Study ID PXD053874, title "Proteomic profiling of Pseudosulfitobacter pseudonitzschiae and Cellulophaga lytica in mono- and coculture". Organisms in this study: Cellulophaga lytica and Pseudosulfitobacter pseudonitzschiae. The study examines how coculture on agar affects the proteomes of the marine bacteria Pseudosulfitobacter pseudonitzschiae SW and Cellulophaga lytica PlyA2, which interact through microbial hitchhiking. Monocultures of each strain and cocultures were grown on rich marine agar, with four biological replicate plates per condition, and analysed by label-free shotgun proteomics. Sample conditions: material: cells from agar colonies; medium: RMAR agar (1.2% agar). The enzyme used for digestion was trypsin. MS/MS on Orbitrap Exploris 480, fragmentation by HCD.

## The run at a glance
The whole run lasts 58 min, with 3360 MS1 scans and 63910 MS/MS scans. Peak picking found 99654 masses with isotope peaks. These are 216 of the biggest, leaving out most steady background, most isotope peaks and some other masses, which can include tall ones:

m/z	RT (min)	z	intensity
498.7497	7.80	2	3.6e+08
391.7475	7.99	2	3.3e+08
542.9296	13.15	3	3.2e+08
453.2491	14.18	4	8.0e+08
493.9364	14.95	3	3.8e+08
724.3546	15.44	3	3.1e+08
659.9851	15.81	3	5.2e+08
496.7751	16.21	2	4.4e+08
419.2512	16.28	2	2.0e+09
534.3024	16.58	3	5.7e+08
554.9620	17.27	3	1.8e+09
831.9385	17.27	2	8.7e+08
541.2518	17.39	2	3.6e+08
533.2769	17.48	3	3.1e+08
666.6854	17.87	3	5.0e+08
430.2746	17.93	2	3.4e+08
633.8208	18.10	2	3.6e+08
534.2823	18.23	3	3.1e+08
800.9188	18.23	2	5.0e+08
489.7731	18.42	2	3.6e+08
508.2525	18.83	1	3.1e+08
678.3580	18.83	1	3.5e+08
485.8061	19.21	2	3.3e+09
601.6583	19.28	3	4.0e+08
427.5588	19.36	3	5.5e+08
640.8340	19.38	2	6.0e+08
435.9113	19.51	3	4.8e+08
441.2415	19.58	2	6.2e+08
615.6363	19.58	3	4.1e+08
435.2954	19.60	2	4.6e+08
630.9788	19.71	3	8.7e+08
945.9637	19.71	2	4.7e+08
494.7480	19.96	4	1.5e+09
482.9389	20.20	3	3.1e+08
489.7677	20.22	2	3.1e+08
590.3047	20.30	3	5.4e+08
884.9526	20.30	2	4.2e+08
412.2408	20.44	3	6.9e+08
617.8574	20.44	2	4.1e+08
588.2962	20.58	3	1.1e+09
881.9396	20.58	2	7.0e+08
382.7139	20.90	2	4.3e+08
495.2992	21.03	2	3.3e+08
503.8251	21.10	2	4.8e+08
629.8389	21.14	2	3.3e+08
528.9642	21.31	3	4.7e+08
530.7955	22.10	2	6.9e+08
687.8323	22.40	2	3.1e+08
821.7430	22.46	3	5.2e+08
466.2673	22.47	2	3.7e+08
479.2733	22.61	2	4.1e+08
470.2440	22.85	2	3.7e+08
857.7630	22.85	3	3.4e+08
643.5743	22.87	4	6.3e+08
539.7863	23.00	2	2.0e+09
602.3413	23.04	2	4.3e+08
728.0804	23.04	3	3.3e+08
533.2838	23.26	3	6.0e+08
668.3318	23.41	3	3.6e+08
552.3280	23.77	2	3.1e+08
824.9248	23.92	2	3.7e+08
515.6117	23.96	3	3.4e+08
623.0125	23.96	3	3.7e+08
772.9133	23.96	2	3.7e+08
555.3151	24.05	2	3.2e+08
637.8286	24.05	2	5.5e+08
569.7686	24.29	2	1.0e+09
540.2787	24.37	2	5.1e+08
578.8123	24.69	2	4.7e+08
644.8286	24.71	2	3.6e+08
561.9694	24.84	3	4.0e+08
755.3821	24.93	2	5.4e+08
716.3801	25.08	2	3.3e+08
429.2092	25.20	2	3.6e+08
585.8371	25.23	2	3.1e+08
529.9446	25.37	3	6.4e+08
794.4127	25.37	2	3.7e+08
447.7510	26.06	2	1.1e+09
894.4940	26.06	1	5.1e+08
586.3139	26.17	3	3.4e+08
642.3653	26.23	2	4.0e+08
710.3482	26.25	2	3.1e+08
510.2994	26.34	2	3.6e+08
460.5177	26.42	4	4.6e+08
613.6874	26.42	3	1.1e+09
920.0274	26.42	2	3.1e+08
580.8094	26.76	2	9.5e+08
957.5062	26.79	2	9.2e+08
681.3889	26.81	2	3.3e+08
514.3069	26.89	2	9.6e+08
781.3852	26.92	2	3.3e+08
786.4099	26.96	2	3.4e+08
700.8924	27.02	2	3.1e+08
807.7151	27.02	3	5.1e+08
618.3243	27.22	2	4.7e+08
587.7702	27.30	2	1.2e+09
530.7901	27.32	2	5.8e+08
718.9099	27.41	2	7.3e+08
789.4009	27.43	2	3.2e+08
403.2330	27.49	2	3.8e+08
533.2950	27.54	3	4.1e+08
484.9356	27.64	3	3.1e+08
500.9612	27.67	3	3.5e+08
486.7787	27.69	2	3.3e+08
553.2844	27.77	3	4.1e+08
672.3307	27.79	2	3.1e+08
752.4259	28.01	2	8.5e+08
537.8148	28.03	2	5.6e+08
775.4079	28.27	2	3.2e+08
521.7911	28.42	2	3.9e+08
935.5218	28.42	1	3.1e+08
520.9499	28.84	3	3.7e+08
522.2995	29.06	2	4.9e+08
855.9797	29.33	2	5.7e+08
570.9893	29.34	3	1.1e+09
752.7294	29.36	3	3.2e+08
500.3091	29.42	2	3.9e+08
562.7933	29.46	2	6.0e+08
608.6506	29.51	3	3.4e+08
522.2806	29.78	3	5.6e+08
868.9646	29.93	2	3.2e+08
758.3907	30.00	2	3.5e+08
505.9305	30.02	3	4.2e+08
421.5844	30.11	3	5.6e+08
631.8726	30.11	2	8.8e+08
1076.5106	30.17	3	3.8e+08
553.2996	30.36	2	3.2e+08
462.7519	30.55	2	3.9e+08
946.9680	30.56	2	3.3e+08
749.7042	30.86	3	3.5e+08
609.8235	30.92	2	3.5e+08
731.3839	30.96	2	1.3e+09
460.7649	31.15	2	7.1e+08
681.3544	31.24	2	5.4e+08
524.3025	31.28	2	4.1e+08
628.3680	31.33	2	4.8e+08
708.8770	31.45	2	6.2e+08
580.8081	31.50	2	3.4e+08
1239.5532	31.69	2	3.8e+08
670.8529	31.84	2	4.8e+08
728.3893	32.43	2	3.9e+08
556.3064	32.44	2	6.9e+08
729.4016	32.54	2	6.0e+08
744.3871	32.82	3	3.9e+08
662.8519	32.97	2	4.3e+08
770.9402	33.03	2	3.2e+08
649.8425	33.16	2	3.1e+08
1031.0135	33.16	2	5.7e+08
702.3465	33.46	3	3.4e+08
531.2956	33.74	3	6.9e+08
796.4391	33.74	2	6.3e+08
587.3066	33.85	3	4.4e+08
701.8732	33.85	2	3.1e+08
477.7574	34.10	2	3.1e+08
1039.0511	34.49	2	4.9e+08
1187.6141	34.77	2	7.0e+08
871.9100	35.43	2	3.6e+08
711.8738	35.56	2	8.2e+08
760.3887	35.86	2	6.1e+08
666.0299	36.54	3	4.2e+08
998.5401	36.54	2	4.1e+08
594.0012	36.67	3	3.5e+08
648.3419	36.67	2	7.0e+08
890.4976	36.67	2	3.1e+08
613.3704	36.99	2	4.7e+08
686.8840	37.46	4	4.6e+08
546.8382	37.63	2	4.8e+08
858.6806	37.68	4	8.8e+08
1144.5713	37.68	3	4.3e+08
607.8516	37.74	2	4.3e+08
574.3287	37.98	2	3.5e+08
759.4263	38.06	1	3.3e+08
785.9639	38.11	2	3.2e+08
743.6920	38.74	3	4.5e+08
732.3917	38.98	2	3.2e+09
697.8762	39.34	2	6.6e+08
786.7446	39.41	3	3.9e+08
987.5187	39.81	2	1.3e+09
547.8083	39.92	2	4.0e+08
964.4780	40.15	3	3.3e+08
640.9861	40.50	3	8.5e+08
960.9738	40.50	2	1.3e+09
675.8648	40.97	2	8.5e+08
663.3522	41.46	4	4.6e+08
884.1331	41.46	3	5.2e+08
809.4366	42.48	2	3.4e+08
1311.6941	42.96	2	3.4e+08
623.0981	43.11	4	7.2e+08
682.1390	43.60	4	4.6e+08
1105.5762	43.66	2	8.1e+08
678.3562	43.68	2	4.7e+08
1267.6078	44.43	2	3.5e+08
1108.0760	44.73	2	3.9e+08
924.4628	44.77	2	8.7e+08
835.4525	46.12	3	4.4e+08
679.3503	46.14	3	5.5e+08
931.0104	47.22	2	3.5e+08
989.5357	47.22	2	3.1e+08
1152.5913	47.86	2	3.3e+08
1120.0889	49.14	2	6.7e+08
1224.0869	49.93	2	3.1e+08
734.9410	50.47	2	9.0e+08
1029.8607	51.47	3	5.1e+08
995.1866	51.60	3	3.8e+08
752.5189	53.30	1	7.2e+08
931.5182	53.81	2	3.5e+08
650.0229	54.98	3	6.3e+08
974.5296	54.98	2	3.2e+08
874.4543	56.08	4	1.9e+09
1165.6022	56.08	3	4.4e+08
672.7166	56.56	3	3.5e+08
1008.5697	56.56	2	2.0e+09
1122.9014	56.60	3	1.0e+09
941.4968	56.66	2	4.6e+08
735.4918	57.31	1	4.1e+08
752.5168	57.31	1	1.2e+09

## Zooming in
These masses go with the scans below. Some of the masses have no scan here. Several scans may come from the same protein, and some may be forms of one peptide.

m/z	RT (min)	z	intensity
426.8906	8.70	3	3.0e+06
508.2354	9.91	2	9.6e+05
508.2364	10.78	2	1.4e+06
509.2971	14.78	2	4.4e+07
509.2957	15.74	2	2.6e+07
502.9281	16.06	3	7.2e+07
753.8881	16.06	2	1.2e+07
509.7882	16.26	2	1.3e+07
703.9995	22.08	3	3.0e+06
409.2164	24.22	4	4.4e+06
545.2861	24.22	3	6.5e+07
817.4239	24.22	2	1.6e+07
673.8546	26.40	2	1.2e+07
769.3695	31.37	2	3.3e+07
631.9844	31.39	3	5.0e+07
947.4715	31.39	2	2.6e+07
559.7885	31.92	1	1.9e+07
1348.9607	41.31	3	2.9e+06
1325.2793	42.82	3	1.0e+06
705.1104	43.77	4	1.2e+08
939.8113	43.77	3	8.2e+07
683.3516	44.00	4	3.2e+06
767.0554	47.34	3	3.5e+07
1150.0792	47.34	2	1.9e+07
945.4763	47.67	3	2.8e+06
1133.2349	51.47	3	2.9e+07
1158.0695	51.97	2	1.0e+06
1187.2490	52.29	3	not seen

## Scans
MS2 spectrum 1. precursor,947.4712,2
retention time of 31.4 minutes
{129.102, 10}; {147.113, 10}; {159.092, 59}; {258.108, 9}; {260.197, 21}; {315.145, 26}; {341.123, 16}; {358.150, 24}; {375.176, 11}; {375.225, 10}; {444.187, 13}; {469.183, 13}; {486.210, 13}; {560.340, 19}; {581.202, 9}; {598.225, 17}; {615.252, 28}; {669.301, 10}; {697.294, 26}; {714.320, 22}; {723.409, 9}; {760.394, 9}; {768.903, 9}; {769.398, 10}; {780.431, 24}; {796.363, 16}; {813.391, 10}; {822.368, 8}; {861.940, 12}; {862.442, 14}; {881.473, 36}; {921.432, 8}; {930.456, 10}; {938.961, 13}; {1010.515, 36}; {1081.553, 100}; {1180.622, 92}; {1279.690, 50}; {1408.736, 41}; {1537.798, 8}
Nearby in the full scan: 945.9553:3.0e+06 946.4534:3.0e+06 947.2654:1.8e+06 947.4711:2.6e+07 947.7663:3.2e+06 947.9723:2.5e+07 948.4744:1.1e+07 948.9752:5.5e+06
Matched peaks: 1081.553 [y10], 1180.622 [y11], 159.092 [imm W], 1279.690 [y12], 1408.736 [y13], 881.473 [y8], 1010.515 [y9], 615.252 [b5], 697.294 [b6-NH3], 315.145 [internal WQ], 358.150 [b3], 780.431 [y7], 714.320 [b6], 260.197 [y2], 560.340 [y5], 598.225 [b5-NH3], 341.123 [b3-NH3], 796.363 [b7-NH3], 862.442 [y15(2+)+i], 444.187 [internal WQE], 938.961 [p-NH3(2+)], 469.183 [b4-NH3], 486.210 [b4], 861.940 [y15(2+)], 375.225 [y3], 813.391 [b7], 769.398 [y14(2+)+i], 129.102 [y1-H2O], 147.113 [y1], 258.108 [internal QE], 723.409 [y6], 768.903 [y14(2+)]
Top hit: GNWQEVVAETGYGKDLK [0.99]
From: Glucose-methanol-choline oxidoreductase (Celly_1667, F0RAT5)

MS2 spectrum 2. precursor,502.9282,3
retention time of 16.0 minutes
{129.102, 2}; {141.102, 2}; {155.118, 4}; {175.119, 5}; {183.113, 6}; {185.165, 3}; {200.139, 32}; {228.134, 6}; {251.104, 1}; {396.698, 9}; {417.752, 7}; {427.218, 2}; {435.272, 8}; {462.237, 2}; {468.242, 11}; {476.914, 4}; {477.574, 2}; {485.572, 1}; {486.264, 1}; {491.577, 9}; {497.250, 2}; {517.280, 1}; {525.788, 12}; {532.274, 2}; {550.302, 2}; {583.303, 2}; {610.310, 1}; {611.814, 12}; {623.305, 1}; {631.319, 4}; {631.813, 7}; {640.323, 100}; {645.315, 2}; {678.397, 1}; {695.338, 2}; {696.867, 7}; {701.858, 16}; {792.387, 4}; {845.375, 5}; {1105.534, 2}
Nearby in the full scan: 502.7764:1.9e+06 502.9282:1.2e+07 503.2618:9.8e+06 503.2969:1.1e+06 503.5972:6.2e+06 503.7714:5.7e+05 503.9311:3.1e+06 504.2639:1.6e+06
Matched peaks: 640.323 [y11(2+)], 200.139 [a2], 525.788 [y8(2+)], 611.814 [y10(2+)], 435.272 [y3], 696.867 [y12(2+)], 631.813 [y11-NH3(2+)], 417.752 [y6(2+)], 228.134 [b2], 175.119 [y1], 631.319 [y11-H2O(2+)], 550.302 [y4], 583.303 [y9(2+)], 427.218 [y11(3+)], 497.250 [p-NH3(3+)], 517.280 [y8-NH3(2+)], 678.397 [y5]
Top hit: NLGGDTDRKDFIR [0.99]
From: Glucose-methanol-choline oxidoreductase (Celly_1667, F0RAT5)

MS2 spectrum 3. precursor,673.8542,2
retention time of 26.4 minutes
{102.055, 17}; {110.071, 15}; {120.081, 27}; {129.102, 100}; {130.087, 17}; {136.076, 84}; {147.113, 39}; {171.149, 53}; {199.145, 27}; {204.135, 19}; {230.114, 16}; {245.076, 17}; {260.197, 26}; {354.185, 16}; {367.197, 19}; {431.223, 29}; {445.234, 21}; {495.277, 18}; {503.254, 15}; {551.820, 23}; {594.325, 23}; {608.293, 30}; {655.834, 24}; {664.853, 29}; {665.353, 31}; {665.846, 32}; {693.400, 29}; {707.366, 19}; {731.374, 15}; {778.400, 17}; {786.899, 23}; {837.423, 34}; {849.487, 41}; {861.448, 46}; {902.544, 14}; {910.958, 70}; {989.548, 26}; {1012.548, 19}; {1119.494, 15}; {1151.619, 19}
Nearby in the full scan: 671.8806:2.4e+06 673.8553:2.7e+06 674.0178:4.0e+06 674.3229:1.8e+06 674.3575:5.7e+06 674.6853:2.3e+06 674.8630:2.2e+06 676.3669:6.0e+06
Matched peaks: 129.102 [y1-H2O], 861.448 [y8], 147.113 [y1], 665.353 [p-H2O(2+)+i], 431.223 [y8(2+)], 664.853 [p-H2O(2+)], 989.548 [y9], 260.197 [y2], 551.820 [y10(2+)], 495.277 [y9(2+)], 245.076 [b2], 130.087 [y1-NH3], 102.055 [a1]
Top hit: EDIKEQAAAMLK [0.90]
From: Glucose-methanol-choline oxidoreductase (Celly_1667, F0RAT5)
Likely co-fragmented peptide: AHVHYVATEYGVVNLYGK/3 at m/z 674.02, with 204.135 [y2], 367.197 [y3], 445.234 [b4], 594.325 [y5], 608.293 [b5], 707.366 [b6], 778.400 [b7], 849.487 [y8], 1012.548 [y9]

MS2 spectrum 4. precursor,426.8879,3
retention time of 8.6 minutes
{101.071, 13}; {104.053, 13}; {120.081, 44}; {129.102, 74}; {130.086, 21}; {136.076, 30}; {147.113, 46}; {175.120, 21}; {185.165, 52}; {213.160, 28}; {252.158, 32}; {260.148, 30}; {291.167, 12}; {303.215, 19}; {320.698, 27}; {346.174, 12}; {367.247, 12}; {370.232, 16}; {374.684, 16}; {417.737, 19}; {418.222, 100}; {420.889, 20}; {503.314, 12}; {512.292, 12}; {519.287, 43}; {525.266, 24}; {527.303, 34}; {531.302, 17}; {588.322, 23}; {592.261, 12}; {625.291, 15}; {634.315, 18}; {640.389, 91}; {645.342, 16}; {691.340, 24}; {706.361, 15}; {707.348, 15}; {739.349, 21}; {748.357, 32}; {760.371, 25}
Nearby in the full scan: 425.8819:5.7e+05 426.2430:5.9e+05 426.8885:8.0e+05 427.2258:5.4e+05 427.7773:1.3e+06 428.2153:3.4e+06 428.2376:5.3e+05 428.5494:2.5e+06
Matched peaks: 418.222 [b3], 129.102 [y1-H2O], 147.113 [y1], 120.081 [imm F], 519.287 [y4], 748.357 [y7], 260.148 [y4(2+)], 760.371 [b7], 691.340 [y6], 588.322 [b5], 130.086 [y1-NH3], 420.889 [p-H2O(3+)], 303.215 [y2], 634.315 [y5], 531.302 [b4], 374.684 [y7(2+)], 645.342 [b6], 346.174 [y6(2+)]
Top hit: FRNLGGDTDRK [0.90]
From: Glucose-methanol-choline oxidoreductase (Celly_1667, F0RAT5)

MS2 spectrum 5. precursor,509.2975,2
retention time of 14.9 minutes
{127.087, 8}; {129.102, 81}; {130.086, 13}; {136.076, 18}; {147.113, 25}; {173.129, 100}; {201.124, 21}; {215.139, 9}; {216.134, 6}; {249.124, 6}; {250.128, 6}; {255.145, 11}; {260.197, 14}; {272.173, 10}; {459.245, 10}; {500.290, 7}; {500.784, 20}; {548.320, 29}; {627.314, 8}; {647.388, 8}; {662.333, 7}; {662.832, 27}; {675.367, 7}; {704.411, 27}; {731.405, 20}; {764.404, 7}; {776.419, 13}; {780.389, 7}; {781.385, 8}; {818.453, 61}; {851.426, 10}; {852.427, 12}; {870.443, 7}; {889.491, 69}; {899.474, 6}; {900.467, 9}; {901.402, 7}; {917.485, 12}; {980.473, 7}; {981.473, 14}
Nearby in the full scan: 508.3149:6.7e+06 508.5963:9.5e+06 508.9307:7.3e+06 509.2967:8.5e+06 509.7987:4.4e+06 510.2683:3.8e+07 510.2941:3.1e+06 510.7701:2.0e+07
Matched peaks: 889.491 [y8], 818.453 [y7], 548.320 [y4], 704.411 [y6], 500.784 [p-NH3(2+)], 136.076 [imm Y], 255.145 [y2-NH3], 272.173 [y2], 647.388 [y5], 500.290 [p-H2O(2+)]
Top hit: KANGVYIPR [0.99]
From: Glucose-methanol-choline oxidoreductase (Celly_1667, F0RAT5)

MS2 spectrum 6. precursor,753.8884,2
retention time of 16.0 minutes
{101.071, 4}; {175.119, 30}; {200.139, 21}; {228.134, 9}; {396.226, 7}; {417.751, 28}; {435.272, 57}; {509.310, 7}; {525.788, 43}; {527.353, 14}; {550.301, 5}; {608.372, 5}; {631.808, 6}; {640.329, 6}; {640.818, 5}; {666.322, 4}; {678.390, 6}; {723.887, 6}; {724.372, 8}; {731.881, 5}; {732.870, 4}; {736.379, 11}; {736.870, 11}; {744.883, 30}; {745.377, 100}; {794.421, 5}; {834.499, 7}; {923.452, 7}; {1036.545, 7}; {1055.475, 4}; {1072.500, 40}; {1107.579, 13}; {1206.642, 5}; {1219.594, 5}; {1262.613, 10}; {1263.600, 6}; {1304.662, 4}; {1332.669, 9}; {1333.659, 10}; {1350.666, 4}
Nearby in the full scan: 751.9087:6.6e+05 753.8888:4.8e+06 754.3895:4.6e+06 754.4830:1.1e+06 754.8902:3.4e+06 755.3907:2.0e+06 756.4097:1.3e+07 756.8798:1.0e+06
The same neutral mass as scan 2, at another charge and at about the same time. Shared peaks include scan 2's b2, y1, y3, y4, y5, y6(2+), y8(2+) and y11(2+).
Matched peaks: 745.377 [p-NH3(2+)], 435.272 [y3], 525.788 [y8(2+)], 1072.500 [b10], 744.883 [p-H2O(2+)], 175.119 [y1], 417.751 [y6(2+)], 200.139 [a2], 1262.613 [y11-NH3], 1332.669 [b12], 228.134 [b2], 834.499 [y6], 678.390 [y5], 631.808 [y11-NH3(2+)], 640.329 [y11(2+)], 550.301 [y4], 1219.594 [b11], 1304.662 [a12], 1055.475 [b10-NH3]
Top hit: NLGGDTDRKDFIR [0.99]
From: Glucose-methanol-choline oxidoreductase (Celly_1667, F0RAT5)

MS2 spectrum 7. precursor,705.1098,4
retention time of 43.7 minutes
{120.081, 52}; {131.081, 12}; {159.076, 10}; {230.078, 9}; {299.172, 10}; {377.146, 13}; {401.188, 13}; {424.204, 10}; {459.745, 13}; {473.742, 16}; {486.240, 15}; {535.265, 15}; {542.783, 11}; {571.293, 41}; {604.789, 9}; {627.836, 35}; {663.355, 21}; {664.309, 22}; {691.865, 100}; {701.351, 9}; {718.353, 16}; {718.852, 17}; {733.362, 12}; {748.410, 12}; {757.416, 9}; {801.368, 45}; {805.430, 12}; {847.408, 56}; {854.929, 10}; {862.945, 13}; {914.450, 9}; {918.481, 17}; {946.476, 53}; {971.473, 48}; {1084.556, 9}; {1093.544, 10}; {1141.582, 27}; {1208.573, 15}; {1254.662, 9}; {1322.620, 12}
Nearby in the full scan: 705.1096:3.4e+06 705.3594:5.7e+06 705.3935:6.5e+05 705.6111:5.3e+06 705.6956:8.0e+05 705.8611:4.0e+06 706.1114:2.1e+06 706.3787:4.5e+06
Matched peaks: 691.865 [y14(2+)], 847.408 [b8], 946.476 [b9], 120.081 [imm F], 971.473 [y9], 801.368 [y7], 571.293 [y11(2+)], 627.836 [y12(2+)], 1141.582 [y11], 664.309 [y6], 663.355 [y13(2+)], 918.481 [a9], 718.852 [b13(2+)+i], 718.353 [b13(2+)], 473.742 [b9(2+)], 486.240 [y9(2+)], 535.265 [y5], 1208.573 [b11], 862.945 [y17(2+)], 377.146 [internal FDN], 401.188 [y7(2+)], 748.410 [y15(2+)], 1322.620 [b12], 733.362 [b7], 131.081 [a2], 805.430 [y16(2+)], 542.783 [y10(2+)], 159.076 [b2], 424.204 [b8(2+)], 1093.544 [b10], 299.172 [internal GALG], 914.450 [y8], 230.078 [internal DN], 604.789 [b11(2+)], 1254.662 [y12], 1084.556 [y10]
Top hit: SAGFRDVNVFDNLGALGLGIHEMGTAR [0.99]
From: Glucose-methanol-choline oxidoreductase (Celly_1667, F0RAT5)

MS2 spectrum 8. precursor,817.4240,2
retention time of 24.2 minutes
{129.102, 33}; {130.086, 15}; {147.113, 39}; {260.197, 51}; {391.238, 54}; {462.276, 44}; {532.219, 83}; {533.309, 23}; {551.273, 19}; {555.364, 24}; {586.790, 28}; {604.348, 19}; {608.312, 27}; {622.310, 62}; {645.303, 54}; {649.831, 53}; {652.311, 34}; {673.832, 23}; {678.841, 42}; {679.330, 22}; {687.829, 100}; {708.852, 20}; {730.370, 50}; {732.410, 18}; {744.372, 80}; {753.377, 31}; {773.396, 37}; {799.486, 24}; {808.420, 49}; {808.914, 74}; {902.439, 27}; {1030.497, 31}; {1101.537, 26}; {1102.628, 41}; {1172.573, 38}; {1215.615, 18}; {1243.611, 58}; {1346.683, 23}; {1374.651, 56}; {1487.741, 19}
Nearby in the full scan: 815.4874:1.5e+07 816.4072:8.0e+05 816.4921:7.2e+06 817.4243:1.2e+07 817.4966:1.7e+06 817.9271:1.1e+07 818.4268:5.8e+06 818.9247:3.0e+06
Relative to scan 3, this peptide measures about 287.14 Da heavier. Recurring here: that scan's y1 and y2. Moved by the same mass: that scan's b2 to 532.219 (b4 here).
Matched peaks: 687.829 [b12(2+)], 532.219 [b4], 744.372 [b13(2+)], 808.914 [p-NH3(2+)], 622.310 [b11(2+)], 1243.611 [b11], 1374.651 [b12], 645.303 [b5], 391.238 [y3], 260.197 [y2], 808.420 [p-H2O(2+)], 462.276 [y4], 1102.628 [y10], 147.113 [y1], 1172.573 [b10], 773.396 [b6], 129.102 [y1-H2O], 1030.497 [b8], 586.790 [b10(2+)], 902.439 [b7], 1101.537 [b9], 533.309 [y5], 551.273 [b9(2+)], 604.348 [y6], 1487.741 [b13], 732.410 [y7], 1215.615 [a11], 130.086 [y1-NH3]
Top hit: MREDIKEQAAAMLK [0.99]
From: Glucose-methanol-choline oxidoreductase (Celly_1667, F0RAT5)

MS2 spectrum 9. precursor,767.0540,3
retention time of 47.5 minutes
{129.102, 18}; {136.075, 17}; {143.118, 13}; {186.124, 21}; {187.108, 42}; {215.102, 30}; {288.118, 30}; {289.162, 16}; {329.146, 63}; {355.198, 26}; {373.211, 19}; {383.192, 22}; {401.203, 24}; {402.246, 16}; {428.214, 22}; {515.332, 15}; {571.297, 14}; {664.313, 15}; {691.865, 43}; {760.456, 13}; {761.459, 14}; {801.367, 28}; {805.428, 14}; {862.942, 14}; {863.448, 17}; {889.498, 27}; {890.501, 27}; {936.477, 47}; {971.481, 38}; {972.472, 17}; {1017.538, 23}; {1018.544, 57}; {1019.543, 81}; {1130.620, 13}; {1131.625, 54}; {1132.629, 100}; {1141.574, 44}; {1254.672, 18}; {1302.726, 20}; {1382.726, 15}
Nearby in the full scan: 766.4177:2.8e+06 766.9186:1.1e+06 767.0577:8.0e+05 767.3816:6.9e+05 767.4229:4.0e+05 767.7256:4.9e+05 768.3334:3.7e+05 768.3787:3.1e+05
Relative to scan 7, the neutral mass is about 518.27 Da lighter. Recurring here: scan 7's y7, y9, y11, y11(2+), y12, y14(2+), y16(2+) and y17(2+). Shifted by that mass: that scan's b8 to 329.146 (b3 here), b9 to 428.214 (b4 here).
Matched peaks: 329.146 [b3], 936.477 [y18(2+)], 1141.574 [y11], 691.865 [y14(2+)], 187.108 [a2], 971.481 [y9], 215.102 [b2], 801.367 [y7], 428.214 [b4], 1254.672 [y12], 863.448 [y17(2+)+i], 1382.726 [y14], 664.313 [y6], 862.942 [y17(2+)], 805.428 [y16(2+)], 571.297 [y11(2+)]
Top hit: DVNVFDNLGALGLGIHEMGTAR [0.99]
From: Glucose-methanol-choline oxidoreductase (Celly_1667, F0RAT5)
Likely co-fragmented peptide: ETGIIEEMLLLNR/2 at m/z 765.92, with 288.118 [b3], 289.162 [y2], 401.203 [b4], 402.246 [y3], 515.332 [y4], 1017.538 [y8], 1130.620 [y9]

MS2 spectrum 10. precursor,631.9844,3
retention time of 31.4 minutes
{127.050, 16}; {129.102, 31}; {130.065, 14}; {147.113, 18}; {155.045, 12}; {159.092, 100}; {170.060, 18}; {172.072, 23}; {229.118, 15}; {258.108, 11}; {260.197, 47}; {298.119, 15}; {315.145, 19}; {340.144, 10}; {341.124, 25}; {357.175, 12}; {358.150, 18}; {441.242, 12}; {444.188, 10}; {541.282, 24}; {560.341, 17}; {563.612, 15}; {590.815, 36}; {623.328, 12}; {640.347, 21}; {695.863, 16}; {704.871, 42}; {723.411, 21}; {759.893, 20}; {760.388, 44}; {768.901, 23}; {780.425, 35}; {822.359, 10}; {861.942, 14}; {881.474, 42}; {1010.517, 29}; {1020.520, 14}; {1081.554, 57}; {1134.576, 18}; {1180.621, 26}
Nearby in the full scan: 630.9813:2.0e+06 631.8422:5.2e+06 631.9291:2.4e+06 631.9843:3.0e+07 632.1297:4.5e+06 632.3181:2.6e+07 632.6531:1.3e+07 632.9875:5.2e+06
Same neutral mass as scan 1, at another charge and at about the same time. Recurring here: scan 1's y6, y7, y8, y9, y10, y11, y14(2+) and y15(2+).
Matched peaks: 159.092 [imm W], 1081.554 [y10], 260.197 [y2], 760.388 [y14-NH3(2+)], 881.474 [y8], 704.871 [y13(2+)], 590.815 [y11(2+)], 780.425 [y7], 129.102 [y1-H2O], 1010.517 [y9], 1180.621 [y11], 341.124 [b3-NH3], 541.282 [y10(2+)], 172.072 [b2], 768.901 [y14(2+)], 723.411 [y6], 640.347 [y12(2+)], 759.893 [y14-H2O(2+)], 315.145 [internal WQ], 358.150 [b3], 147.113 [y1], 560.341 [y5], 695.863 [y13-H2O(2+)], 229.118 [internal EV], 861.942 [y15(2+)], 357.175 [internal QEV], 155.045 [b2-NH3], 441.242 [y8(2+)], 258.108 [internal QE], 340.144 [b3-H2O], 444.188 [internal WQE]
Top hit: GNWQEVVAETGYGKDLK [0.99]
From: Glucose-methanol-choline oxidoreductase (Celly_1667, F0RAT5)

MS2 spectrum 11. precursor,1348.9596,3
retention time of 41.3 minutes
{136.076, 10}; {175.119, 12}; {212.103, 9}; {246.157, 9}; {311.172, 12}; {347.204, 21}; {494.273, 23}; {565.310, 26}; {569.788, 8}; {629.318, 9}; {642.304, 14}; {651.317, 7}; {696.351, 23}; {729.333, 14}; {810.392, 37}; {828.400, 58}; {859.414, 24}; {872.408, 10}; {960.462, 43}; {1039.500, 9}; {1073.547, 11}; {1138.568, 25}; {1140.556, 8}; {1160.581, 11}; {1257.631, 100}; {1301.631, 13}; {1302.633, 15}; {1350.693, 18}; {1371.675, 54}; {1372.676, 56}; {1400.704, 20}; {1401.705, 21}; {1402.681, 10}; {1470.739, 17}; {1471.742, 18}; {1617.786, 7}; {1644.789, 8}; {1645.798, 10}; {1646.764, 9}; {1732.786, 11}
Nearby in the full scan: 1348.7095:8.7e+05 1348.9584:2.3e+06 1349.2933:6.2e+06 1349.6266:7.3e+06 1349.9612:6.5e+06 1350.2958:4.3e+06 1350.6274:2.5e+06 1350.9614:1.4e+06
Matched peaks: 1257.631 [y11], 828.400 [b7], 1372.676 [y12+i], 1371.675 [y12], 960.462 [y8], 810.392 [b7-H2O], 565.310 [y5], 1138.568 [b10], 859.414 [y7], 696.351 [y6], 494.273 [y4], 1401.705 [b12+i], 347.204 [y3], 1400.704 [b12], 1471.742 [y13+i], 1470.739 [y13], 1302.633 [b11+i], 642.304 [b5], 729.333 [b6], 1301.631 [b11], 175.119 [y1], 311.172 [internal VPN], 1160.581 [y10], 1073.547 [y9], 136.076 [imm Y], 872.408 [b16-NH3(2+)], 1645.798 [y14+i], 629.318 [y11(2+)], 1039.500 [b9], 212.103 [internal PN], 246.157 [y2], 1644.789 [y14], 569.788 [b10(2+)], 651.317 [b11(2+)]
Top hit: YNQVHSVPNVYVTDGSFMTSSSC[+71.0371]VNPSLTYMAFTAR [0.90]
From: Glucose-methanol-choline oxidoreductase (Celly_1667, F0RAT5)

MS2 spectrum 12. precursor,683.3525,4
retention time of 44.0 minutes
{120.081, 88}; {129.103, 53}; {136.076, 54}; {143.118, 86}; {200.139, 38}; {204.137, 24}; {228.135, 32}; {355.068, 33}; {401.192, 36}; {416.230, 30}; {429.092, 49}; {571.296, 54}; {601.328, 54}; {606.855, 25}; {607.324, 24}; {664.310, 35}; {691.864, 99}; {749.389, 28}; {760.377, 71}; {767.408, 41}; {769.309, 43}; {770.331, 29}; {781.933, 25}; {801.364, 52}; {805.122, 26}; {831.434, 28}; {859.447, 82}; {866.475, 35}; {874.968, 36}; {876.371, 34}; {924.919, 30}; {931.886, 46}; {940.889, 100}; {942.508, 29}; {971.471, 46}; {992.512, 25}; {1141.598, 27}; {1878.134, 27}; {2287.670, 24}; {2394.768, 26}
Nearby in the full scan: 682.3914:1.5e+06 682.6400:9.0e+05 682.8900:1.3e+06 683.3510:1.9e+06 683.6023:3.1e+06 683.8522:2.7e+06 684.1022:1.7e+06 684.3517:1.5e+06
Compared with scan 7, this peptide measures about 87.03 Da lighter. Shared peaks include scan 7's y6, y7, y7(2+), y9, y11, y11(2+) and y14(2+). Shifted by that mass: that scan's b8 to 760.377 (b7 here), b9 to 859.447 (b8 here).
Matched peaks: 691.864 [y14(2+)], 120.081 [imm F], 859.447 [b8], 760.377 [b7], 571.296 [y11(2+)], 801.364 [y7], 971.471 [y9], 401.192 [y7(2+)], 664.310 [y6], 228.135 [internal GLG], 1141.598 [y11]
Top hit: AGFRDVNVFDNLGALGLGIHEMGTAR [0.90]
From: Glucose-methanol-choline oxidoreductase (Celly_1667, F0RAT5)

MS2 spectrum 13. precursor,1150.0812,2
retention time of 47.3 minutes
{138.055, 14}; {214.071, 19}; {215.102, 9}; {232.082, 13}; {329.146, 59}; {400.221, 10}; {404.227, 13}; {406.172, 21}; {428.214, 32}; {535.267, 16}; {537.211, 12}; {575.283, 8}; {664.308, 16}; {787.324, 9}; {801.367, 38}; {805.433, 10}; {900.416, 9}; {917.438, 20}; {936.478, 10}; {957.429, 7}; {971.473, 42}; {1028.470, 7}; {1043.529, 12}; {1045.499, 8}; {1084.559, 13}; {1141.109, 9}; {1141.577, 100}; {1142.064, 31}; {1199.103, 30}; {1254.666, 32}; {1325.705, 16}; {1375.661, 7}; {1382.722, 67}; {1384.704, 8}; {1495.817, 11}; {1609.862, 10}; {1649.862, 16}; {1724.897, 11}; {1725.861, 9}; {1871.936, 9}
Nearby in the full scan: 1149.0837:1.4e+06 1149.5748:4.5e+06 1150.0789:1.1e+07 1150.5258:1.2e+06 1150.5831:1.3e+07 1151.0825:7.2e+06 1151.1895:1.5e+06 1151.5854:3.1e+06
Same neutral mass as scan 9, in a different charge state and at about the same time. Shared peaks include that scan's y6, y7, y9, y11, y12, y14, y16(2+) and y18(2+).
Matched peaks: 1141.577 [y11], 1382.722 [y14], 329.146 [b3], 971.473 [y9], 801.367 [y7], 428.214 [b4], 1254.666 [y12], 917.438 [b8], 664.308 [y6], 535.267 [y5], 1325.705 [y13], 404.227 [y4], 1084.559 [y10], 1495.817 [y15], 1724.897 [y17], 936.478 [y18(2+)], 1609.862 [y16], 400.221 [a4], 805.433 [y16(2+)], 215.102 [b2], 900.416 [b8-NH3], 1871.936 [y18], 787.324 [b7-NH3], 575.283 [b5], 1045.499 [b10], 1028.470 [b10-NH3], 957.429 [b9-NH3]
Top hit: DVNVFDNLGALGLGIHEMGTAR [0.99]
From: Glucose-methanol-choline oxidoreductase (Celly_1667, F0RAT5)

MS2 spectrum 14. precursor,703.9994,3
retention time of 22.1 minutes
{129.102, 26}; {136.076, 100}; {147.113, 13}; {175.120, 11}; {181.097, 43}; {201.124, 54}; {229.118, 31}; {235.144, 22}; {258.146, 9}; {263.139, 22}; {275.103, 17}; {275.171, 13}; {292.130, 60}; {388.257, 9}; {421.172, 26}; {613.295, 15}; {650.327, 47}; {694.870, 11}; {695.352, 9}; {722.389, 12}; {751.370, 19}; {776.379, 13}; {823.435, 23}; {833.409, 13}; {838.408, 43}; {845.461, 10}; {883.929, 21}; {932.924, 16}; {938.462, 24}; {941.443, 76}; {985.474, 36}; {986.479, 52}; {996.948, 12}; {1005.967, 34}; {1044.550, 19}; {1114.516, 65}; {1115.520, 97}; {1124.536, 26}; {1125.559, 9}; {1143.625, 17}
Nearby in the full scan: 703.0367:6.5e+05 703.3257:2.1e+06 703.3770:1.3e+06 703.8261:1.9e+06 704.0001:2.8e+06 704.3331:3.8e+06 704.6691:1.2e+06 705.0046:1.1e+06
Matched peaks: none made
Top hit: no peptide assigned

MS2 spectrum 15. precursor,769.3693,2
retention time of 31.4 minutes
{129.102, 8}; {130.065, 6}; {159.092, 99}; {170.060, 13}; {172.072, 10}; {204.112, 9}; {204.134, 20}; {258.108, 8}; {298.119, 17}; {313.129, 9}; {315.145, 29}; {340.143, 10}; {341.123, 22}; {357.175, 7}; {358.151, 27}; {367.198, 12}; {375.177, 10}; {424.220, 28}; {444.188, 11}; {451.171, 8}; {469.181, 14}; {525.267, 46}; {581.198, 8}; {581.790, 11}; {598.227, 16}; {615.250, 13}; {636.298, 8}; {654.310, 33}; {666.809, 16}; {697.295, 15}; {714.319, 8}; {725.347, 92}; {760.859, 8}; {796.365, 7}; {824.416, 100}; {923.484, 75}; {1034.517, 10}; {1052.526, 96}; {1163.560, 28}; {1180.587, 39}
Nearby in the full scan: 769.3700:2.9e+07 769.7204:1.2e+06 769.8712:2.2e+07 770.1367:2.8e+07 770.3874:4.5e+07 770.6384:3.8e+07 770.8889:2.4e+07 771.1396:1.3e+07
Relative to scan 1, this peptide measures about 356.20 Da lighter. Recurring here: scan 1's b3, b5 and b6. Moved by the same mass: that scan's y5 to 204.134 (y2 here), y6 to 367.198 (y3 here), y7 to 424.220 (y4 here), y8 to 525.267 (y5 here), y9 to 654.310 (y6 here).
Matched peaks: 824.416 [y8], 159.092 [imm W], 1052.526 [y10], 725.347 [y7], 923.484 [y9], 525.267 [y5], 1180.587 [y11], 654.310 [y6], 315.145 [internal WQ], 1163.560 [y11-NH3], 424.220 [y4], 358.151 [b3], 341.123 [b3-NH3], 204.134 [y2], 598.227 [b5-NH3], 697.295 [b6-NH3], 469.181 [b4-NH3], 615.250 [b5], 367.198 [y3], 581.790 [y11-H2O(2+)], 444.188 [internal WQE], 172.072 [b2], 1034.517 [y10-H2O], 340.143 [b3-H2O], 129.102 [y1-H2O], 760.859 [p-NH3(2+)], 258.108 [internal QE], 714.319 [b6], 636.298 [y6-H2O], 357.175 [internal QEV], 796.365 [b7-NH3]
Top hit: GNWQEVVAETGYGK [0.99]
From: Glucose-methanol-choline oxidoreductase (Celly_1667, F0RAT5)

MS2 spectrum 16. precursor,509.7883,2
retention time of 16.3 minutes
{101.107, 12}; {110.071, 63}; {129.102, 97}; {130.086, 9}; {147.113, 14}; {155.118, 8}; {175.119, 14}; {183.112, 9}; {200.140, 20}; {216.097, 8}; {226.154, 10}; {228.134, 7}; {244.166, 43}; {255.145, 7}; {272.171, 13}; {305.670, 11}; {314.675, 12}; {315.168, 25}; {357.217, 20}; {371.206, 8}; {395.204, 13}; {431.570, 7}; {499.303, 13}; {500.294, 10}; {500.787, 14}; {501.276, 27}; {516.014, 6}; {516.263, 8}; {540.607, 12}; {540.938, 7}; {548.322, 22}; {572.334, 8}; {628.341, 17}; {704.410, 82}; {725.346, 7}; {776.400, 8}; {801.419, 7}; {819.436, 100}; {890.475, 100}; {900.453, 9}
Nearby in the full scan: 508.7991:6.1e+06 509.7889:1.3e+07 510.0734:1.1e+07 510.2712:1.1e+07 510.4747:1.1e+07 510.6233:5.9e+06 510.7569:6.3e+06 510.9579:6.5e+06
Relative to scan 5, this peptide measures about 0.98 Da heavier. Shared peaks include that scan's y2, y4 and y6. Shifted by that mass: scan 5's y7 to 819.436, y8 to 890.475.
Matched peaks: 890.475 [y8], 819.436 [y7], 704.410 [y6], 501.276 [p-NH3(2+)], 315.168 [b3], 548.322 [y4], 200.140 [b2], 175.119 [y1], 500.787 [p-H2O(2+)], 272.171 [y2], 101.107 [a1], 183.112 [b2-NH3], 255.145 [y2-NH3]
Top hit: KAN(+0.98)GVYIPR [0.99]
From: Glucose-methanol-choline oxidoreductase (Celly_1667, F0RAT5)

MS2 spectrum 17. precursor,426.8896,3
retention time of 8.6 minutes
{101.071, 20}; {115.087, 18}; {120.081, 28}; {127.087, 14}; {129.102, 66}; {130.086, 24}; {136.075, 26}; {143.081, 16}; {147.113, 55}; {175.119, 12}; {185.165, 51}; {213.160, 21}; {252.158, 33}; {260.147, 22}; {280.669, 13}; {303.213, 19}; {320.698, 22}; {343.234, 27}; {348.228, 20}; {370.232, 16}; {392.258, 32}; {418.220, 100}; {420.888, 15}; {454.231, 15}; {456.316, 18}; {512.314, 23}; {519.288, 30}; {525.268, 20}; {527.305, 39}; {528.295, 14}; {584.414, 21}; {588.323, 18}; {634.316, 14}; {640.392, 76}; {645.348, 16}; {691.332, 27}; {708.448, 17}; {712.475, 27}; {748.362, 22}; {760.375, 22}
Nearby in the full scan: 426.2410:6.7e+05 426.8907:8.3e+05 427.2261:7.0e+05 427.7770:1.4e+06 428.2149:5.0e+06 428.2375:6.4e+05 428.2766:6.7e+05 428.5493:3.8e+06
Same precursor as scan 4 and at about the same time. The peaks in common include scan 4's b7, y1, y2, y4, y4(2+), y5, y6 and y7.
Matched peaks: 418.220 [b3], 129.102 [y1-H2O], 147.113 [y1], 519.288 [y4], 120.081 [imm F], 691.332 [y6], 130.086 [y1-NH3], 760.375 [b7], 260.147 [y4(2+)], 748.362 [y7], 303.213 [y2], 588.323 [b5], 645.348 [b6], 420.888 [p-H2O(3+)], 634.316 [y5]
Top hit: FRNLGGDTDRK [0.99]
From: Glucose-methanol-choline oxidoreductase (Celly_1667, F0RAT5)

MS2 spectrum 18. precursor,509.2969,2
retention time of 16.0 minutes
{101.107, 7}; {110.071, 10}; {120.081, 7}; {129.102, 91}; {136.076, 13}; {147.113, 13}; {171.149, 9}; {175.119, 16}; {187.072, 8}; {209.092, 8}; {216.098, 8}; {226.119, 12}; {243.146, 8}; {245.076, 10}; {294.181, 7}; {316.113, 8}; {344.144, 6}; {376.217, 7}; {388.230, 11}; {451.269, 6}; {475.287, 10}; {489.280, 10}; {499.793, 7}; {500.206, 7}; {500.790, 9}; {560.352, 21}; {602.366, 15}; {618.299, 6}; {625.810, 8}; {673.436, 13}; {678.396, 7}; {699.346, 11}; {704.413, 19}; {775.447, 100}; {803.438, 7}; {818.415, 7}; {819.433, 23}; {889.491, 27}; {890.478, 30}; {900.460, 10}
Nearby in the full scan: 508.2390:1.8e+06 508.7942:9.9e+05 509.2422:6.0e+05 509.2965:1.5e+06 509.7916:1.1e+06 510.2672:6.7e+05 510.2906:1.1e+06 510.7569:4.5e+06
Matched peaks: 775.447 [y7], 889.491 [y8], 704.413 [y6], 175.119 [y1], 136.076 [imm Y], 226.119 [b2-NH3], 388.230 [y7(2+)], 243.146 [b2], 101.107 [a1]
Top hit: KNAGVYIPR [0.55]; alternatively KANGVYIPR [0.20]; alternatively none of these [0.25]
The peaks leave doubt about the order of one residue pair.

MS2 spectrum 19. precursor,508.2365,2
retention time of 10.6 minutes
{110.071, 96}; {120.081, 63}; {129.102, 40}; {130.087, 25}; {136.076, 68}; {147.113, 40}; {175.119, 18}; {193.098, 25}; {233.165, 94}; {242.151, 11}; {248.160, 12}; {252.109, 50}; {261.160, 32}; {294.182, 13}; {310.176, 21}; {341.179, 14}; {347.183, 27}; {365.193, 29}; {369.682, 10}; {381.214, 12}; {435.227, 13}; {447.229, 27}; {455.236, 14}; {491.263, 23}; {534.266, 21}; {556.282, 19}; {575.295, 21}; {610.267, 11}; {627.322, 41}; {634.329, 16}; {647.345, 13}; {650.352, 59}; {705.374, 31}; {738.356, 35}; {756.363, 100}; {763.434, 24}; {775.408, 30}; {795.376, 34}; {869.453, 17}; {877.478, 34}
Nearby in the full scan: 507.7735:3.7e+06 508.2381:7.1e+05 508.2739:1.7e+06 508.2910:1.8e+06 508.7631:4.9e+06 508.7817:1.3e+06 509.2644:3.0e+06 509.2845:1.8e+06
Matched peaks: 136.076 [imm Y], 738.356 [y7], 795.376 [y8], 447.229 [y5], 193.098 [a2], 575.295 [y6], 175.119 [y1], 369.682 [y7(2+)]
Top hit: GYGYQGGASR [0.99]
From: Glucose-methanol-choline oxidoreductase (Celly_1667, F0RAT5)
Likely co-fragmented peptide: HNIPTAAYK/2 at m/z 507.77, with 147.113 [y1], 252.109 [b2], 310.176 [y2], 365.193 [b3], 381.214 [y3], 634.329 [b6], 650.352 [y6], 705.374 [b7], 763.434 [y7], 877.478 [y8]

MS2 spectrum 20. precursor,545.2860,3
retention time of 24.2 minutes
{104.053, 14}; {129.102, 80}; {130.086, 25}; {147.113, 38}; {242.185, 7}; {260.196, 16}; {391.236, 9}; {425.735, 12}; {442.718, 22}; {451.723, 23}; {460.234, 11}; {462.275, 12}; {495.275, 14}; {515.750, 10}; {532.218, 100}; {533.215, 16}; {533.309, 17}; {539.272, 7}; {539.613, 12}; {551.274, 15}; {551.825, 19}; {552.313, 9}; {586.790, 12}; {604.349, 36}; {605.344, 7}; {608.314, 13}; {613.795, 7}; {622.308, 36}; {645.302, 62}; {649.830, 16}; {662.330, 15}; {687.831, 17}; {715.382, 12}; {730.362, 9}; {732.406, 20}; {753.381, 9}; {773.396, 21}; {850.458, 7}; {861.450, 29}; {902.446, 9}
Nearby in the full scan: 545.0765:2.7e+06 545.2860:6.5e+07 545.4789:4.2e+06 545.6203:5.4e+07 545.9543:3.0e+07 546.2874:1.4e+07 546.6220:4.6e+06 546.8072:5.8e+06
The same neutral mass as scan 8, in a different charge state and at about the same time. The peaks in common include that scan's b12(2+), y1, y2, y3, y4, y5, y6 and y7.
Matched peaks: 532.218 [b4], 129.102 [y1-H2O], 645.302 [b5], 147.113 [y1], 622.308 [b11(2+)], 604.349 [y6], 861.450 [y8], 130.086 [y1-NH3], 451.723 [b7(2+)], 442.718 [b7-H2O(2+)], 773.396 [b6], 732.406 [y7], 533.309 [y5], 687.831 [b12(2+)], 260.196 [y2], 551.274 [b9(2+)], 104.053 [imm M], 495.275 [y9(2+)], 586.790 [b10(2+)], 715.382 [y7-NH3], 539.613 [p-NH3(3+)], 462.275 [y4], 515.750 [b8(2+)], 902.446 [b7], 391.236 [y3], 613.795 [b11-NH3(2+)], 242.185 [y2-H2O]
Top hit: MREDIKEQAAAMLK [0.99]
From: Glucose-methanol-choline oxidoreductase (Celly_1667, F0RAT5)

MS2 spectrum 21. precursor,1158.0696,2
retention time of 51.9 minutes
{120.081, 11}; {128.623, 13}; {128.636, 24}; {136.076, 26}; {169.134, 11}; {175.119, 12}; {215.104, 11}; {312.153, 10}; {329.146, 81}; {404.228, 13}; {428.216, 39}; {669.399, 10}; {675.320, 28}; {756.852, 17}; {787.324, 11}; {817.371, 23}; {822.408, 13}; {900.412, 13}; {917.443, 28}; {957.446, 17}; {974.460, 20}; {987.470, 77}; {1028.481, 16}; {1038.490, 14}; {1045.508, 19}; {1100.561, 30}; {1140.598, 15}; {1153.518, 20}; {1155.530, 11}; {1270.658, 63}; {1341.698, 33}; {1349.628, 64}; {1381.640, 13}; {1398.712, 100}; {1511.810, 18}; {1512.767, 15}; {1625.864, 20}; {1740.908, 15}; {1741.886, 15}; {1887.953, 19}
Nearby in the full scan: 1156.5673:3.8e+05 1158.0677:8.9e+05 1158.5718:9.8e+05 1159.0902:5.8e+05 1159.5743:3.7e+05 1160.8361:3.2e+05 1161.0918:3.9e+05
Against scan 13, the neutral mass is about 15.98 Da heavier. Recurring here: scan 13's b2, b3, b4, b8, b10 and y4. Shifted by that mass: scan 13's y9 to 987.470, y12 to 1270.658, y13 to 1341.698, y14 to 1398.712, y15 to 1511.810.
Matched peaks: 1398.712 [y14], 329.146 [b3], 987.470 [y9], 1270.658 [y12], 428.216 [b4], 1341.698 [y13], 1100.561 [y10], 917.443 [b8], 817.371 [y7], 974.460 [b9], 1625.864 [y16], 1887.953 [y18], 1045.508 [b10], 1511.810 [y15], 957.446 [b9-NH3], 1028.481 [b10-NH3], 404.228 [y4], 900.412 [b8-NH3], 175.119 [y1], 215.104 [b2], 120.081 [imm F], 787.324 [b7-NH3]
Top hit: DVNVFDNLGALGLGIHEM(+15.99)GTAR [0.90]
From: Glucose-methanol-choline oxidoreductase (Celly_1667, F0RAT5)

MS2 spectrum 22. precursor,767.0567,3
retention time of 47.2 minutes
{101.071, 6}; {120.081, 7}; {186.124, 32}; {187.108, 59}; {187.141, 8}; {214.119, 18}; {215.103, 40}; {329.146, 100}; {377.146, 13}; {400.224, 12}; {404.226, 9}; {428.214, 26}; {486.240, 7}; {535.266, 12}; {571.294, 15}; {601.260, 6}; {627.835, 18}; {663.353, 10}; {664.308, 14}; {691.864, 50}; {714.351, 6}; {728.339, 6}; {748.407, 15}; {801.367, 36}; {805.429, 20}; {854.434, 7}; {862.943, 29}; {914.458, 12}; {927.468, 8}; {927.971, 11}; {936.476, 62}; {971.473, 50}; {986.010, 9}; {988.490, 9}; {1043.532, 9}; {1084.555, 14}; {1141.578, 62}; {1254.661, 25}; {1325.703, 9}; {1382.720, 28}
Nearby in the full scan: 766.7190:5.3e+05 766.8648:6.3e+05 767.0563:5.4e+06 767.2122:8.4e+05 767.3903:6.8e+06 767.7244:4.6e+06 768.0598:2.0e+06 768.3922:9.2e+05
The same neutral mass as scan 13, in a different charge state and at about the same time. Shared peaks include scan 13's y9, y10, y11, y12, y13, y14, y16(2+) and y18(2+).
Matched peaks: 329.146 [b3], 1141.578 [y11], 936.476 [y18(2+)], 187.108 [a2], 971.473 [y9], 691.864 [y14(2+)], 215.103 [b2], 801.367 [y7], 186.124 [internal VN-CO], 862.943 [y17(2+)], 1382.720 [y14], 428.214 [b4], 1254.661 [y12], 805.429 [y16(2+)], 627.835 [y12(2+)], 214.119 [internal VN], 571.294 [y11(2+)], 748.407 [y15(2+)], 1084.555 [y10], 664.308 [y6], 377.146 [internal FDN], 535.266 [y5], 914.458 [y8], 927.971 [y18-NH3(2+)], 663.353 [y13(2+)], 1325.703 [y13], 986.010 [y19(2+)], 404.226 [y4], 927.468 [y18-H2O(2+)], 120.081 [imm F], 486.240 [y9(2+)], 854.434 [y17-NH3(2+)]
Top hit: DVNVFDNLGALGLGIHEMGTAR [0.99]
From: Glucose-methanol-choline oxidoreductase (Celly_1667, F0RAT5)

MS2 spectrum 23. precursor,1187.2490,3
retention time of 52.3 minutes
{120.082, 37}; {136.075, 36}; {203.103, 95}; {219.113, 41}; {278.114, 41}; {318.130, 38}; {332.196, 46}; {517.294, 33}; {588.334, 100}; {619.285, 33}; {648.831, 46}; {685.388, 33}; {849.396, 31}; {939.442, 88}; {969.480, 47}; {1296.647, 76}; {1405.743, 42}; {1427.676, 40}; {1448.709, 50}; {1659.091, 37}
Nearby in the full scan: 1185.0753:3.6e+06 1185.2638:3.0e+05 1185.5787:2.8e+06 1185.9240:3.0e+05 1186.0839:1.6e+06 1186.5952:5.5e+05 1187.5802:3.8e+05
Matched peaks: none made
Top hit: unassigned

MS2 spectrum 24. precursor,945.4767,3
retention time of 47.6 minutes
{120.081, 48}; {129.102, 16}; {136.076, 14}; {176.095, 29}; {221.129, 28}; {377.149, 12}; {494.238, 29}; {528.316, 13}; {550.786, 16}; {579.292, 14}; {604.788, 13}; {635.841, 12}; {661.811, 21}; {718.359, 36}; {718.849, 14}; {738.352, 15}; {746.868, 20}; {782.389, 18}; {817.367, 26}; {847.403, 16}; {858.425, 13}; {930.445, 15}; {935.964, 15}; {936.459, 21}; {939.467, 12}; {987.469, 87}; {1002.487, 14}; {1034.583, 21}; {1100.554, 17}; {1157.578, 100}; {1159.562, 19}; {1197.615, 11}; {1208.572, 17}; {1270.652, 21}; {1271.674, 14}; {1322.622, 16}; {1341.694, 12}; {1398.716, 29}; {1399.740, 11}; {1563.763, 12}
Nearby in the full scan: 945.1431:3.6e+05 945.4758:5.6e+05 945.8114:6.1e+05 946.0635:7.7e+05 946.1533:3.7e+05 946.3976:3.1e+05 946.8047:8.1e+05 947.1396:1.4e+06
Matched peaks: 1157.578 [y11], 987.469 [y9], 120.081 [imm F], 718.359 [b13(2+)], 1398.716 [y14], 494.238 [y9(2+)], 817.367 [y7], 936.459 [y18-NH3(2+)+i], 1270.652 [y12], 661.811 [b12(2+)], 746.868 [b14(2+)], 782.389 [b15(2+)], 1100.554 [y10], 1208.572 [b11], 550.786 [y10(2+)], 1322.622 [b12], 847.403 [b8], 930.445 [y8], 935.964 [y18-NH3(2+)], 738.352 [b14-NH3(2+)], 579.292 [y11(2+)], 858.425 [b17-H2O(2+)], 604.788 [b11(2+)], 1341.694 [y13], 377.149 [internal FDN], 1563.763 [b15], 939.467 [p-NH3(3+)], 635.841 [y12(2+)]
Top hit: SAGFRDVNVFDNLGALGLGIHEM(+15.99)GTAR isolated at M+1 [0.85]; alternatively none of these [0.15]
From: Glucose-methanol-choline oxidoreductase (Celly_1667, F0RAT5)

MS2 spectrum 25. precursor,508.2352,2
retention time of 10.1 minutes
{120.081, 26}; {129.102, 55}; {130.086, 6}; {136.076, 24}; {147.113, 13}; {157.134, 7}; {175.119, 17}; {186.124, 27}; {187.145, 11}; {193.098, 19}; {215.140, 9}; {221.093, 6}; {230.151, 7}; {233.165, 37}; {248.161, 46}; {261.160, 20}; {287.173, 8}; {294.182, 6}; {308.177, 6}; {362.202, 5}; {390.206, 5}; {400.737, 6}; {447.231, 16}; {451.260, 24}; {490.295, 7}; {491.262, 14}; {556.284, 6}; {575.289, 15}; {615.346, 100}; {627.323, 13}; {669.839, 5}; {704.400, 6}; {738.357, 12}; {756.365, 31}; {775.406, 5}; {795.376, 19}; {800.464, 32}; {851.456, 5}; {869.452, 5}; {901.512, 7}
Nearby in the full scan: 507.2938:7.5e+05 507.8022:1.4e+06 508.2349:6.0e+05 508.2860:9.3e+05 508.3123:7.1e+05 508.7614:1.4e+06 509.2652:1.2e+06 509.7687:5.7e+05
Same precursor as scan 19. Recurring here: scan 19's y1, y5, y6, y7 and y8.
Matched peaks: 136.076 [imm Y], 193.098 [a2], 795.376 [y8], 175.119 [y1], 447.231 [y5], 575.289 [y6], 738.357 [y7], 221.093 [b2], 390.206 [y4]
Top hit: GYGYQGGASR [0.99]
From: Glucose-methanol-choline oxidoreductase (Celly_1667, F0RAT5)
Likely co-fragmented peptide: FLEATGNHK/2 at m/z 508.76, with 147.113 [y1], 261.160 [b2], 556.284 [y5], 627.323 [y6], 756.365 [y7], 869.452 [y8]

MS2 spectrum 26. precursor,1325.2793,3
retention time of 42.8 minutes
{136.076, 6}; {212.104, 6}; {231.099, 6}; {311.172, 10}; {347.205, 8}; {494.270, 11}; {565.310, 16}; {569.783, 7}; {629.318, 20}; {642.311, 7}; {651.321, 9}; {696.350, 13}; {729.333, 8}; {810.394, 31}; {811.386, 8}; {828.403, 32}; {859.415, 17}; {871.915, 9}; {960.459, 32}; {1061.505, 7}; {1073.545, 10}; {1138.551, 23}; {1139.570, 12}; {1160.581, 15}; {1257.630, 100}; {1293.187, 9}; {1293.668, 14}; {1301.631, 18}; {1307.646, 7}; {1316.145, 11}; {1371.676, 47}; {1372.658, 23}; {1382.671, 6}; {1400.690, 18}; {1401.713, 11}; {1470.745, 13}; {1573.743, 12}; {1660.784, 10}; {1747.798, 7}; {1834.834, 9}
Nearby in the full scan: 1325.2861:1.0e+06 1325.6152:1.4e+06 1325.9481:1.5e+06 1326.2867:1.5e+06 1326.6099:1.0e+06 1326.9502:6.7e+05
Compared with scan 11, the neutral mass is about 71.04 Da lighter. Recurring here: that scan's y7, y8, y9, y10, y11, y11(2+), y12 and y13. Shifted by that mass: that scan's y14 to 1573.743.
Matched peaks: 1257.630 [y11], 1371.676 [y12], 960.459 [y8], 828.403 [b7], 810.394 [b7-H2O], 1138.551 [b10], 629.318 [y11(2+)], 1301.631 [b11], 1400.690 [b12], 859.415 [y7], 565.310 [y5], 1160.581 [y10], 696.350 [y6], 1470.745 [y13], 1573.743 [y14], 494.270 [y4], 1073.545 [y9], 311.172 [internal VPN], 1660.784 [y15], 871.915 [b16-H2O(2+)], 1834.834 [y17], 651.321 [b11(2+)], 347.205 [y3], 811.386 [b7-NH3], 729.333 [b6], 569.783 [b10(2+)], 1747.798 [y16], 212.104 [internal PN], 1382.671 [b12-H2O], 136.076 [imm Y]
Top hit: YNQVHSVPNVYVTDGSFMTSSSCVNPSLTYMAFTAR [0.90]
From: Glucose-methanol-choline oxidoreductase (Celly_1667, F0RAT5)

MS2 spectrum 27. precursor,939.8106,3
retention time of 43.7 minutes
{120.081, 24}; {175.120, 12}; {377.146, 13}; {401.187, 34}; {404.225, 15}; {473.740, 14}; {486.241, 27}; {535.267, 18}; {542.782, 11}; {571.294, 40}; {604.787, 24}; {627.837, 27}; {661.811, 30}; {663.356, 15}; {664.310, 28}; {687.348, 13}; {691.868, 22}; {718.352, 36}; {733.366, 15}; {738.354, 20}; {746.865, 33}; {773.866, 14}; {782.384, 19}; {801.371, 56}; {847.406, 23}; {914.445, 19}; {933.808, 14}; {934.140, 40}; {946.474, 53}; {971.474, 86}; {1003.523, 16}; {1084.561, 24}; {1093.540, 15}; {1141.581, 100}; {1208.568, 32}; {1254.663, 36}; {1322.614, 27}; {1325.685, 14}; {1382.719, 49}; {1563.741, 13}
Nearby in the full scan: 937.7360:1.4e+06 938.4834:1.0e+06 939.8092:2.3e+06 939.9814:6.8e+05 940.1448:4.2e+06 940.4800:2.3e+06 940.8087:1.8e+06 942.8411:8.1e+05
Same neutral mass as scan 7, at another charge and at about the same time. Recurring here: scan 7's y10, y10(2+), y11, y11(2+), y12, y12(2+), y13(2+) and y14(2+).
Matched peaks: 1141.581 [y11], 971.474 [y9], 801.371 [y7], 946.474 [b9], 1382.719 [y14], 934.140 [p-NH3(3+)], 571.294 [y11(2+)], 718.352 [b13(2+)], 1254.663 [y12], 401.187 [y7(2+)], 746.865 [b14(2+)], 1208.568 [b11], 661.811 [b12(2+)], 664.310 [y6], 627.837 [y12(2+)], 1322.614 [b12], 486.241 [y9(2+)], 120.081 [imm F], 604.787 [b11(2+)], 1084.561 [y10], 847.406 [b8], 691.868 [y14(2+)], 738.354 [b14-NH3(2+)], 782.384 [b15(2+)], 914.445 [y8], 535.267 [y5], 663.356 [y13(2+)], 404.225 [y4], 1093.540 [b10], 733.366 [b7], 1325.685 [y13], 473.740 [b9(2+)], 933.808 [p-H2O(3+)], 773.866 [b15-NH3(2+)], 377.146 [internal FDN], 1563.741 [b15], 175.120 [y1], 542.782 [y10(2+)]
Top hit: SAGFRDVNVFDNLGALGLGIHEMGTAR [0.99]
From: Glucose-methanol-choline oxidoreductase (Celly_1667, F0RAT5)

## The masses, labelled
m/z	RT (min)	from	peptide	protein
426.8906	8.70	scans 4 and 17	FRNLGGDTDRK	Glucose-methanol-choline oxidoreductase (F0RAT5)
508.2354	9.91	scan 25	GYGYQGGASR	Glucose-methanol-choline oxidoreductase (F0RAT5)
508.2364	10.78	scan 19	GYGYQGGASR	Glucose-methanol-choline oxidoreductase (F0RAT5)
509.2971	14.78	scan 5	KANGVYIPR	Glucose-methanol-choline oxidoreductase (F0RAT5)
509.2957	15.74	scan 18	KNAGVYIPR (uncertain)	-
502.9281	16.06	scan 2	NLGGDTDRKDFIR	Glucose-methanol-choline oxidoreductase (F0RAT5)
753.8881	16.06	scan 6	NLGGDTDRKDFIR	Glucose-methanol-choline oxidoreductase (F0RAT5)
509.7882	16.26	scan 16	KAN(+0.98)GVYIPR	Glucose-methanol-choline oxidoreductase (F0RAT5)
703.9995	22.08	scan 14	unassigned	-
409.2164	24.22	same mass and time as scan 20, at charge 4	MREDIKEQAAAMLK	Glucose-methanol-choline oxidoreductase (F0RAT5)
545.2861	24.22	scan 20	MREDIKEQAAAMLK	Glucose-methanol-choline oxidoreductase (F0RAT5)
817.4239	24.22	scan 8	MREDIKEQAAAMLK	Glucose-methanol-choline oxidoreductase (F0RAT5)
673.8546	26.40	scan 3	EDIKEQAAAMLK	Glucose-methanol-choline oxidoreductase (F0RAT5)
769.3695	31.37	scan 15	GNWQEVVAETGYGK	Glucose-methanol-choline oxidoreductase (F0RAT5)
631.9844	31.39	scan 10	GNWQEVVAETGYGKDLK	Glucose-methanol-choline oxidoreductase (F0RAT5)
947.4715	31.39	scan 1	GNWQEVVAETGYGKDLK	Glucose-methanol-choline oxidoreductase (F0RAT5)
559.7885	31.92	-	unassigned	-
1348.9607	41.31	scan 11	YNQVHSVPNVYVTDGSFMTSSSC[+71.0371]VNPSLTYMAFTAR	Glucose-methanol-choline oxidoreductase (F0RAT5)
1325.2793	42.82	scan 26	YNQVHSVPNVYVTDGSFMTSSSCVNPSLTYMAFTAR	Glucose-methanol-choline oxidoreductase (F0RAT5)
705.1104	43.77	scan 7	SAGFRDVNVFDNLGALGLGIHEMGTAR	Glucose-methanol-choline oxidoreductase (F0RAT5)
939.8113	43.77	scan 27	SAGFRDVNVFDNLGALGLGIHEMGTAR	Glucose-methanol-choline oxidoreductase (F0RAT5)
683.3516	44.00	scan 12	AGFRDVNVFDNLGALGLGIHEMGTAR	Glucose-methanol-choline oxidoreductase (F0RAT5)
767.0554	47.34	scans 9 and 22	DVNVFDNLGALGLGIHEMGTAR	Glucose-methanol-choline oxidoreductase (F0RAT5)
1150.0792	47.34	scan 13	DVNVFDNLGALGLGIHEMGTAR	Glucose-methanol-choline oxidoreductase (F0RAT5)
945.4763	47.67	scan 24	SAGFRDVNVFDNLGALGLGIHEM(+15.99)GTAR isolated at M+1	Glucose-methanol-choline oxidoreductase (F0RAT5)
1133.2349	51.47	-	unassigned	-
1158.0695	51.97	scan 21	DVNVFDNLGALGLGIHEM(+15.99)GTAR	Glucose-methanol-choline oxidoreductase (F0RAT5)
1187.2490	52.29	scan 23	unassigned	-

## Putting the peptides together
- Scans 1, 2, 3, 4, 5, 6, 7, 8, 9, 10, 11, 12, 13, 15, 16, 17, 19, 20, 21, 22, 24, 25, 26 and 27: 12 peptides of Glucose-methanol-choline oxidoreductase (Celly_1667, F0RAT5). These scans cover residues 365-415, 470-510 and 523-558 of its 572 residues.